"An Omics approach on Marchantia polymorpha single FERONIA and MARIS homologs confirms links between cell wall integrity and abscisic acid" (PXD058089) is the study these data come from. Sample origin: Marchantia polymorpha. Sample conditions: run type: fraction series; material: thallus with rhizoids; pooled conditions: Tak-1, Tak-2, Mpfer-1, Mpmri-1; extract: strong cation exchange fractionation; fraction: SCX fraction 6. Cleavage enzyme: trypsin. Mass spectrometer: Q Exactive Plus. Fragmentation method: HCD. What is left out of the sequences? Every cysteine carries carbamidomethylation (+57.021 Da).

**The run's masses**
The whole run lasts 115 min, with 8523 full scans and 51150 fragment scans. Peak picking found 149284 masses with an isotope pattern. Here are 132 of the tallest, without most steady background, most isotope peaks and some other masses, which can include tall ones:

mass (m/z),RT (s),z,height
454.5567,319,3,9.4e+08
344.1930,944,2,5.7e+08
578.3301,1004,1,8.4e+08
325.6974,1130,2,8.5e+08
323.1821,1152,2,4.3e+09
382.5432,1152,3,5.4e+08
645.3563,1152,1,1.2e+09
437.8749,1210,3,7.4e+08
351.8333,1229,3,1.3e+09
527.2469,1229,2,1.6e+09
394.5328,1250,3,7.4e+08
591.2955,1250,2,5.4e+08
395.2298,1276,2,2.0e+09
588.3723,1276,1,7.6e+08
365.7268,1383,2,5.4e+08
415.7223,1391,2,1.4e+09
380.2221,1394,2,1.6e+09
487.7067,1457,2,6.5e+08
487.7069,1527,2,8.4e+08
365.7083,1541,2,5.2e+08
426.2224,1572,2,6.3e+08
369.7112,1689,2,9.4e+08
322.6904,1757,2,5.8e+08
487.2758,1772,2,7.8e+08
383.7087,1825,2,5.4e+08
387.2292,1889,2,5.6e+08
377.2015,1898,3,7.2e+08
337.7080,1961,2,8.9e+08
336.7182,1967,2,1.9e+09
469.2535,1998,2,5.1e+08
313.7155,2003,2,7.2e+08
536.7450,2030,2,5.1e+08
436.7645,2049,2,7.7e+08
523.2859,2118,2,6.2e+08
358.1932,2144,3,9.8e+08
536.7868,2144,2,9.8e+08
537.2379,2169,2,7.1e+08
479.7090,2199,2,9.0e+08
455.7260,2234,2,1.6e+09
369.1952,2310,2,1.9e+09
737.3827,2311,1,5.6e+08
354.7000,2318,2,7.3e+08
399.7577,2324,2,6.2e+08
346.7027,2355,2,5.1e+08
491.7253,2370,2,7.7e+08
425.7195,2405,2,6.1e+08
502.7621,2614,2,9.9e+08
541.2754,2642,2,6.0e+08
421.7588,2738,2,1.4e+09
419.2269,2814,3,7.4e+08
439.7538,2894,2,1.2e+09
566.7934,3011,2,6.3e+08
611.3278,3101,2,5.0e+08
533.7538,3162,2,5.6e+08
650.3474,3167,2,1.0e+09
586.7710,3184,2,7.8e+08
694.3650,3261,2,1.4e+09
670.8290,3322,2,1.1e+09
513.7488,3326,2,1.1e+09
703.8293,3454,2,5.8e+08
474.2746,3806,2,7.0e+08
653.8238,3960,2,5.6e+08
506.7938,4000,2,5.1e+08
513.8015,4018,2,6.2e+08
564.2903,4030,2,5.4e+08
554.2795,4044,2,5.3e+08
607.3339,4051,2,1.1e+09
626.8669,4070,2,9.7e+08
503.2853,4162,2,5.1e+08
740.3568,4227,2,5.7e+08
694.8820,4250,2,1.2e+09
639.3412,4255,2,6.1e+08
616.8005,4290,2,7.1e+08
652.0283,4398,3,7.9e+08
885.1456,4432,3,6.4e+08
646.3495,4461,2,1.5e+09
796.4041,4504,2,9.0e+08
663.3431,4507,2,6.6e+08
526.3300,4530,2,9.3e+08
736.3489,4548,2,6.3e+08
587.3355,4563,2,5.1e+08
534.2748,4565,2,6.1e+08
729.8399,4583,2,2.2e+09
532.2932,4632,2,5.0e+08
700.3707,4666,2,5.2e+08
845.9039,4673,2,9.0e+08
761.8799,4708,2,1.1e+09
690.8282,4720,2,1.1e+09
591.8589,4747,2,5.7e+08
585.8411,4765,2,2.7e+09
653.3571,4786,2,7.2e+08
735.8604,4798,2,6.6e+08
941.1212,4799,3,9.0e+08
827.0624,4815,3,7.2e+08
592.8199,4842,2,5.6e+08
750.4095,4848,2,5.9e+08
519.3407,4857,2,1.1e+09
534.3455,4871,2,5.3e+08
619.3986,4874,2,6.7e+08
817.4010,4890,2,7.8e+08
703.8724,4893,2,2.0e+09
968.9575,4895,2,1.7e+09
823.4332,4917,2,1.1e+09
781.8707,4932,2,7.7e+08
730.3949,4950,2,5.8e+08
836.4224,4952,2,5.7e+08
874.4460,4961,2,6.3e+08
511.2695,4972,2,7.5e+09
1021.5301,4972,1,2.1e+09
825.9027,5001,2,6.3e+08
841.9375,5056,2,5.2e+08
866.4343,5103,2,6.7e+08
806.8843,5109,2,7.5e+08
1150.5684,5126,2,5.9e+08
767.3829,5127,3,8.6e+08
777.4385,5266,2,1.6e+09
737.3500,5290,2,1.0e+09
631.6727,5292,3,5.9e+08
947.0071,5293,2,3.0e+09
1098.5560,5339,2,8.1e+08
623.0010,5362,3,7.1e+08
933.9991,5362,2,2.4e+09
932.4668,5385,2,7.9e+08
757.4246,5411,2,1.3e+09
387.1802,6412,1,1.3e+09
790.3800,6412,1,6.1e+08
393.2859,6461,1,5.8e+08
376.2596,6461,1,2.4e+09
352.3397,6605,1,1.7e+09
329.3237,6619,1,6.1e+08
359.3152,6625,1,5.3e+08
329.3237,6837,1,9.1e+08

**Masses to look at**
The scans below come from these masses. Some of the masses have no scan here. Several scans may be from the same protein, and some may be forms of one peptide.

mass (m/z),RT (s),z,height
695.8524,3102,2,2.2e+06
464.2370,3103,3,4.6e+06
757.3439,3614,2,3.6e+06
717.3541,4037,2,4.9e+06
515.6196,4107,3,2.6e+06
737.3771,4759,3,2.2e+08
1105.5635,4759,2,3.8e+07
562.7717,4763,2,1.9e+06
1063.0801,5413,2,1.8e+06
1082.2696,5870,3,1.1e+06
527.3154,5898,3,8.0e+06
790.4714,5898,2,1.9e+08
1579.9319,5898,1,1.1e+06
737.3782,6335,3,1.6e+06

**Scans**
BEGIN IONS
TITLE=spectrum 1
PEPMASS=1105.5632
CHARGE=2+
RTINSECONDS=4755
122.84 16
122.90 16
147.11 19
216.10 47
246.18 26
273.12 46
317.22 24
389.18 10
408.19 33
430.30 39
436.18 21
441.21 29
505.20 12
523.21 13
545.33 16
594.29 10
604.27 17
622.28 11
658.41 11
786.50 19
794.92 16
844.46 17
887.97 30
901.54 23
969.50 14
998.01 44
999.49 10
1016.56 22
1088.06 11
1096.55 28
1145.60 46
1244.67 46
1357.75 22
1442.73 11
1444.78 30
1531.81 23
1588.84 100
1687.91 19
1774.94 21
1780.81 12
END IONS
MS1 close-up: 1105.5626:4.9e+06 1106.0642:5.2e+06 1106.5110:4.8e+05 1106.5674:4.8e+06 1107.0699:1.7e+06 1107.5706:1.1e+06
Identified fragments:
147.11: y1
246.18: y2
317.22: y3
430.30: y4
545.33: y5
658.41: y6
786.50: y7
901.54: y8
1016.56: y9
1145.60: y10
1244.67: y11
1357.75: y12
1444.78: y13
1531.81: y14
1588.84: y15
794.92: y15++
1687.91: y16
844.46: y16++
1774.94: y17
887.97: y17++
969.50: y18++
998.01: y19++
216.10: b2
273.12: b3
436.18: b4
523.21: b5
622.28: b6
1780.81: b17
505.20: b5-H2O
604.27: b6-H2O
408.19: a4
594.29: a6
1096.55: precursor-H2O++
Candidate: SQGYSVGSSLVEDDKLDLAVK
Match probability: 99%
Could also be: none

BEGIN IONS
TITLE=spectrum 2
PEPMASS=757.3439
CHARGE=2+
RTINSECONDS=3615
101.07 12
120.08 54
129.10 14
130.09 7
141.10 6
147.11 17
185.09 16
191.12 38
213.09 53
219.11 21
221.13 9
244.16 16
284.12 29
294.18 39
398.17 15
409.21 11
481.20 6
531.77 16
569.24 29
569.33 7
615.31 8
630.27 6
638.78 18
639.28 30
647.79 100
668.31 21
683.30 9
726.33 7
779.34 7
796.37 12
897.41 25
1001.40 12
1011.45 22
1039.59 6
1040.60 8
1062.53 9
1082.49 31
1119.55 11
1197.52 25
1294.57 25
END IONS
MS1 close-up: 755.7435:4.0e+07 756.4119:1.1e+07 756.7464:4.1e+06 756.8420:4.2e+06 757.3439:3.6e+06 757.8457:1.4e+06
Identified fragments:
147.11: y1
294.18: y2
409.21: y3
569.24: y4
668.31: y5
796.37: y6
897.41: y7
1011.45: y8
1082.49: y9
1197.52: y10
1294.57: y11
647.79: y11++
683.30: y12++
219.11: b2
129.10: y1-H2O
130.09: y1-NH3
779.34: y6-NH3
638.78: y11-H2O++
639.28: y11-NH3++
191.12: a2
185.09: internal PD-CO
213.09: internal PD
284.12: internal APD
398.17: internal PDAN
101.07: immonium Q
120.08: immonium F
Candidate: FAPDANTQVCDFK as its M+1 isotope
Match probability: 99%
Could also be: none

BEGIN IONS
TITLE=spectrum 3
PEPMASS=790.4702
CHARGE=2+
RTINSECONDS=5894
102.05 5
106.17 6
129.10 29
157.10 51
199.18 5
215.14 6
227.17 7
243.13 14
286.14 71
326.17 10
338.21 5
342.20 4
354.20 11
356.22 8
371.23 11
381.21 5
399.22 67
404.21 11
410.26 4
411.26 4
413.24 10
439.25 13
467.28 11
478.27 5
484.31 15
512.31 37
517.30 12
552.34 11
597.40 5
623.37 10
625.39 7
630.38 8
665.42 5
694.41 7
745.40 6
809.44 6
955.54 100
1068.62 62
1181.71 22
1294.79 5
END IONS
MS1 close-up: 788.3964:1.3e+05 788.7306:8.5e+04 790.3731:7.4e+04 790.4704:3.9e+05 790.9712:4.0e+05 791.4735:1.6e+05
Identified fragments:
404.21: y4
517.30: y5
630.38: y6
745.40: y7
955.54: y9
478.27: y9++
1068.62: y10
1181.71: y11
1294.79: y12
157.10: b2
286.14: b3
399.22: b4
512.31: b5
625.39: b6
381.21: b4-H2O
129.10: a2
371.23: a4
484.31: a5
597.40: a6
199.18: internal LI-CO
215.14: internal EL-CO
227.17: internal LI
243.13: internal EL
326.17: internal PID
338.21: internal ELI-H2O
342.20: internal VEL
356.22: internal ELI
413.24: internal DILA
439.25: internal LPID
552.34: internal PIDIL
623.37: internal PIDILA
102.05: immonium E
Candidate: GVELILPIDILAADK
Match probability: 99%
Could also be: none

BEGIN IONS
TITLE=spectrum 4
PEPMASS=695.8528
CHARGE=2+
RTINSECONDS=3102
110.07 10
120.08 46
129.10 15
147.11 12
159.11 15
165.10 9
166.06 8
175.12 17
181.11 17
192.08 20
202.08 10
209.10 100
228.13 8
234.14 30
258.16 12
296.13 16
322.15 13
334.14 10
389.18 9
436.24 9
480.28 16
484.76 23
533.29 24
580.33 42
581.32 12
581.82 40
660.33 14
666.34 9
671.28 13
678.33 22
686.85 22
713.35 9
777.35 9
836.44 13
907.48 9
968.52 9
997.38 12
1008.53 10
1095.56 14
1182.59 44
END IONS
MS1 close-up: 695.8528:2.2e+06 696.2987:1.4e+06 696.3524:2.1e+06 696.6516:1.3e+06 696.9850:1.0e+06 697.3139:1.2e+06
Identified fragments:
147.11: y1
234.14: y2
480.28: y4
666.34: y6
836.44: y8
907.48: y9
1008.53: y10
1095.56: y11
1182.59: y12
660.33: y13++
209.10: b2
296.13: b3
129.10: y1-H2O
181.11: a2
686.85: precursor-H2O++
334.14: internal ADF
110.07: immonium H
120.08: immonium F
Candidate: AHSSTAGIADFVSK
Match probability: 99%
Could also be: none

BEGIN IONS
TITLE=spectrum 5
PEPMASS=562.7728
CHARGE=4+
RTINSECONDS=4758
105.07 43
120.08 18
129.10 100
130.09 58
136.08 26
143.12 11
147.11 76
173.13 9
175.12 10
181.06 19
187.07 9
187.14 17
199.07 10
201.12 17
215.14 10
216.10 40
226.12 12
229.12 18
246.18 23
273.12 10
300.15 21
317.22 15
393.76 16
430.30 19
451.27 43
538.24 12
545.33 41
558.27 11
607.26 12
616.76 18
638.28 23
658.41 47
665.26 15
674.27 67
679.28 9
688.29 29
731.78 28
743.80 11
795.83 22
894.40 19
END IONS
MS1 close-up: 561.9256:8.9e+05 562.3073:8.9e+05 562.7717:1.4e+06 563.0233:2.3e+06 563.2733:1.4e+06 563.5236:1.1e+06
Compared with scan 1, the neutral mass is about 37.95 Da heavier. The peaks in common include scan 1's b2, b3, y1, y2, y3, y4, y5 and y6.
Identified fragments:
147.11: y1
246.18: y2
317.22: y3
430.30: y4
545.33: y5
658.41: y6
393.76: y7++
451.27: y8++
216.10: b2
273.12: b3
795.83: b15++
129.10: y1-H2O
130.09: y1-NH3
199.07: b2-NH3
558.27: precursor-H2O++++
173.13: internal SL-CO
201.12: internal SL
229.12: internal LD
300.15: internal DLA
136.08: immonium Y
Candidate: SQGYSVGSSLVEDDKLDLAVK, carrying a calcium ion in place of two protons (+37.947 Da) at an undetermined site
Match probability: 90%
Could also be: none

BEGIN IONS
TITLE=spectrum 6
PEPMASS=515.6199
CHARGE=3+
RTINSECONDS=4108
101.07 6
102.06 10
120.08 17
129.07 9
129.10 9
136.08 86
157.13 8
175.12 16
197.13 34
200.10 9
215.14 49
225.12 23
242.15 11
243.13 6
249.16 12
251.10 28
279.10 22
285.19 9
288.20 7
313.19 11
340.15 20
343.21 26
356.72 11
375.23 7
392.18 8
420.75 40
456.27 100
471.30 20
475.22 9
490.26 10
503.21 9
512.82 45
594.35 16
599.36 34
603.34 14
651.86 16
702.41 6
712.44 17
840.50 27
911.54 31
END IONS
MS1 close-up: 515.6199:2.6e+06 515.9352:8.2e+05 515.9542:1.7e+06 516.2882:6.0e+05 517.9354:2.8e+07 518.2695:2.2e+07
Identified fragments:
175.12: y1
343.21: y3
471.30: y4
599.36: y5
712.44: y6
356.72: y6++
840.50: y8
420.75: y8++
911.54: y9
456.27: y9++
512.82: y10++
594.35: y11++
651.86: y12++
243.13: b2
225.12: b2-H2O
340.15: b3-H2O
503.21: b4-H2O
102.06: a1
215.14: a2
129.07: internal AG
200.10: internal AGA
242.15: internal IQ
251.10: internal DY-CO
279.10: internal DY
313.19: internal AIQ
392.18: internal LDY
101.07: immonium Q
136.08: immonium Y
Candidate: ELDYLAGAIQKPAR
Match probability: 99%
Could also be: none

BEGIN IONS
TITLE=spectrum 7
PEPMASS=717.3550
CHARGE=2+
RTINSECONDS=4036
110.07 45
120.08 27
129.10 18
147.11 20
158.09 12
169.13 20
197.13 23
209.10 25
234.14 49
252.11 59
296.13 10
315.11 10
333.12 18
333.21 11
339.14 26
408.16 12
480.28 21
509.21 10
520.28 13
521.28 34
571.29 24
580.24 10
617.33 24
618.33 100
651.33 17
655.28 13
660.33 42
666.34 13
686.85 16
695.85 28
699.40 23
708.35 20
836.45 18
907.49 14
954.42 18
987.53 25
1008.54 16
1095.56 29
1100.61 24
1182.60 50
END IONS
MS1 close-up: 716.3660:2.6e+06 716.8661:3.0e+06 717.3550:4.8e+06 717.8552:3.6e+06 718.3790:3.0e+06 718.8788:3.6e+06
Compared with scan 4, the neutral mass is about 43.00 Da heavier. Shared peaks include that scan's y4, y6, y8, y9, y10, y11, y12 and y13++. Shifted by that mass: that scan's b2 to 252.11, b3 to 339.14.
Identified fragments:
147.11: y1
234.14: y2
333.21: y3
480.28: y4
666.34: y6
836.45: y8
907.49: y9
1008.54: y10
1095.56: y11
1182.60: y12
660.33: y13++
252.11: b2
339.14: b3
655.28: b7
954.42: b10
129.10: y1-H2O
651.33: y13-H2O++
408.16: b4-H2O
509.21: b5-H2O
580.24: b6-H2O
708.35: precursor-H2O++
110.07: immonium H
120.08: immonium F
Candidate: [Carbamyl]-AHSSTAGIADFVSK
Match probability: 90%
Could also be: none

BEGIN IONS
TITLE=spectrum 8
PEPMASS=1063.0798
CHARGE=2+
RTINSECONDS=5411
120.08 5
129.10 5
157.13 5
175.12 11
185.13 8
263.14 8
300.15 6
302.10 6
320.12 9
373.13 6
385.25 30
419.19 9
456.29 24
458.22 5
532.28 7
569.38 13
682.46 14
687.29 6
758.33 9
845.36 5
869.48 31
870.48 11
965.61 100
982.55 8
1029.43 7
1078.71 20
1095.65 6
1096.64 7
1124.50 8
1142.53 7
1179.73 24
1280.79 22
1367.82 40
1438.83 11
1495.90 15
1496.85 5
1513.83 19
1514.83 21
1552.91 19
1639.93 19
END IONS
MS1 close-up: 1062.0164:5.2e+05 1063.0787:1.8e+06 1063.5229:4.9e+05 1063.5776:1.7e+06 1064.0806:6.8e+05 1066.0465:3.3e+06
Identified fragments:
175.12: y1
385.25: y3
456.29: y4
569.38: y5
682.46: y6
965.61: y9
1078.71: y10
1179.73: y11
1280.79: y12
1367.82: y13
1552.91: y16
1639.93: y17
185.13: b2
300.15: b3
687.29: b8
758.33: b9
845.36: b10
1142.53: b13-H2O
157.13: a2
302.10: internal DGE
Candidate: ALDGESGGASTTLPSVLLAPIR
Match probability: 99%
Could also be: none

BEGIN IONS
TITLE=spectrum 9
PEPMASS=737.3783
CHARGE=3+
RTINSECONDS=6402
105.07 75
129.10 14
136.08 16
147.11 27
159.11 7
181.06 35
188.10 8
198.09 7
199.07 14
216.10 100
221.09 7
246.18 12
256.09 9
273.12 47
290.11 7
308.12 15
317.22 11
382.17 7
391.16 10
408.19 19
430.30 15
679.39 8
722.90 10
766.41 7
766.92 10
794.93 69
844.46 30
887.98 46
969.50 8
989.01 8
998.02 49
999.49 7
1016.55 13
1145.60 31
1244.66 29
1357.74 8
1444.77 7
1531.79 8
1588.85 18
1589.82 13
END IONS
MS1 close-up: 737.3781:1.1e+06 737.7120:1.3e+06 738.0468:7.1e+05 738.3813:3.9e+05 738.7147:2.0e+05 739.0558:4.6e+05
The same neutral mass as scan 1, at another charge, but 27 min later. Shared peaks include that scan's y12, y13, y15, y15++, y16++, y17++, y18++ and y19++.
Identified fragments:
147.11: y1
246.18: y2
317.22: y3
159.11: y3++
430.30: y4
1016.55: y9
1145.60: y10
1244.66: y11
1357.74: y12
679.39: y12++
1444.77: y13
722.90: y13++
766.41: y14++
1588.85: y15
794.93: y15++
844.46: y16++
887.98: y17++
969.50: y18++
998.02: y19++
216.10: b2
273.12: b3
129.10: y1-H2O
989.01: y19-H2O++
198.09: b2-H2O
199.07: b2-NH3
256.09: b3-NH3
188.10: a2
221.09: internal GY
290.11: internal GYS-H2O
308.12: internal GYS
136.08: immonium Y
766.92: y14++ 13C
Candidate: SQGYSVGSSLVEDDKLDLAVK
Match probability: 99%
Could also be: none

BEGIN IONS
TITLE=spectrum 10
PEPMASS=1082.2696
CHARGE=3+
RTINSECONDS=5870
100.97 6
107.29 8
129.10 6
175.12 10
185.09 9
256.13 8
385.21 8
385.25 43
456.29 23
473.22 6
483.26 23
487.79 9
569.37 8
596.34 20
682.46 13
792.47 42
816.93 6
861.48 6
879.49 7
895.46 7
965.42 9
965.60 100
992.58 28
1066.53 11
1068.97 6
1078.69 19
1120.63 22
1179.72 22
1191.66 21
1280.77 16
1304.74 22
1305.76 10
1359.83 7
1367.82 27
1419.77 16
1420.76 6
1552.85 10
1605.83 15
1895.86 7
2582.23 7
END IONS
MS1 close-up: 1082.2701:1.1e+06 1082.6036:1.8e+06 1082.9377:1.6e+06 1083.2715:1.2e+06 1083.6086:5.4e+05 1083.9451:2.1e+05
Compared with scan 8, this peptide measures about 1119.64 Da heavier. The peaks in common include scan 8's y4, y5, y6, y9, y10, y11, y12 and y13. Moved by the same mass: that scan's b3 to 1419.77 (b14 here).
Identified fragments:
175.12: y1
385.25: y3
456.29: y4
569.37: y5
682.46: y6
965.60: y9
1078.69: y10
1179.72: y11
1280.77: y12
1367.82: y13
185.09: b2
256.13: b3
483.26: b5
792.47: b8
879.49: b9
992.58: b10
1120.63: b11
1191.66: b12
596.34: b12++
1304.74: b13
1419.77: b14
1605.83: b16
861.48: b9-H2O
487.79: b10-H2O++
895.46: b19-NH3++
Candidate: [Acetyl]-AAAARPLVSIQALDGESGGASTTLPSVLLAPIR
Match probability: 99%
Could also be: none

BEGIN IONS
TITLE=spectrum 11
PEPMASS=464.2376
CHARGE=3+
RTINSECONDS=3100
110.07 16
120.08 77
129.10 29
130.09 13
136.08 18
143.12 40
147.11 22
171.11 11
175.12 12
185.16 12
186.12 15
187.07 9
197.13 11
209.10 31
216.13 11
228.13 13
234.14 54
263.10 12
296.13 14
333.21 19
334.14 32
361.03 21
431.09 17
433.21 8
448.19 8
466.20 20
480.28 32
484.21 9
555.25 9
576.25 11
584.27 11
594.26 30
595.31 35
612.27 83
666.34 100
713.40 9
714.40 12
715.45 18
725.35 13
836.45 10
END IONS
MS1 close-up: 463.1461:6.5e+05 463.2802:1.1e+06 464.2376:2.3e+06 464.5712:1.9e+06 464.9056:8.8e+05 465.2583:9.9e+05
The same neutral mass as scan 4, at another charge and at about the same time. The peaks in common include scan 4's b2, b3, y1, y2, y4, y6 and y8.
Identified fragments:
147.11: y1
234.14: y2
333.21: y3
480.28: y4
595.31: y5
666.34: y6
836.45: y8
209.10: b2
296.13: b3
484.21: b5
555.25: b6
612.27: b7
725.35: b8
129.10: y1-H2O
130.09: y1-NH3
216.13: y2-H2O
466.20: b5-H2O
594.26: b7-H2O
584.27: a7
143.12: internal GI-CO
171.11: internal GI
187.07: internal AD
263.10: internal DF
334.14: internal ADF
433.21: internal ADFV
110.07: immonium H
120.08: immonium F
Candidate: AHSSTAGIADFVSK
Match probability: 99%
Could also be: none

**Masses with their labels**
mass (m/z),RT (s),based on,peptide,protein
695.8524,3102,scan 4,AHSSTAGIADFVSK,Phosphoglycerate kinase (A0A176VXE6)
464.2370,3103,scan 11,AHSSTAGIADFVSK,Phosphoglycerate kinase (A0A176VXE6)
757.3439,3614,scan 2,FAPDANTQVCDFK as its M+1 isotope,Phosphoglycerate kinase (A0A176VXE6)
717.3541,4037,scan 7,[Carbamyl]-AHSSTAGIADFVSK,Phosphoglycerate kinase (A0A176VXE6)
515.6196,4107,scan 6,ELDYLAGAIQKPAR,Phosphoglycerate kinase (A0A176VXE6)
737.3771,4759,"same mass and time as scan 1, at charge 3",SQGYSVGSSLVEDDKLDLAVK,Phosphoglycerate kinase (A0A176VXE6)
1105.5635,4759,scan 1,SQGYSVGSSLVEDDKLDLAVK,Phosphoglycerate kinase (A0A176VXE6)
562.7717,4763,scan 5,SQGYSVGSSLVEDDKLDLAVK with a calcium ion in place of two protons (+37.947 Da) (unlocalised),Phosphoglycerate kinase (A0A176VXE6)
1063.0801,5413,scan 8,ALDGESGGASTTLPSVLLAPIR,Large ribosomal subunit protein uL4 C-terminal domain-containing protein (A0A176W4M1)
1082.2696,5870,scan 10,[Acetyl]-AAAARPLVSIQALDGESGGASTTLPSVLLAPIR,Large ribosomal subunit protein uL4 C-terminal domain-containing protein (A0A176W4M1)
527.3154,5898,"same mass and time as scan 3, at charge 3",GVELILPIDILAADK,Phosphoglycerate kinase (A0A176VXE6)
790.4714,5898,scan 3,GVELILPIDILAADK,Phosphoglycerate kinase (A0A176VXE6)
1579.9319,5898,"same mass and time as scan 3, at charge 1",GVELILPIDILAADK,Phosphoglycerate kinase (A0A176VXE6)
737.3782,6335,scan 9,SQGYSVGSSLVEDDKLDLAVK,Phosphoglycerate kinase (A0A176VXE6)

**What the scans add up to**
- Scans 1, 2, 3, 4, 5, 6, 7, 9 and 11: 5 peptides of Phosphoglycerate kinase (AXG93_1543s1030, A0A176VXE6). These scans cover residues 253-266, 276-289, 330-350 and 359-386 of its 502 residues.
- Scans 8 and 10: 2 peptides of Large ribosomal subunit protein uL4 C-terminal domain-containing protein (AXG93_2779s1090, A0A176W4M1). These scans cover residues 2-34 of its 404 residues.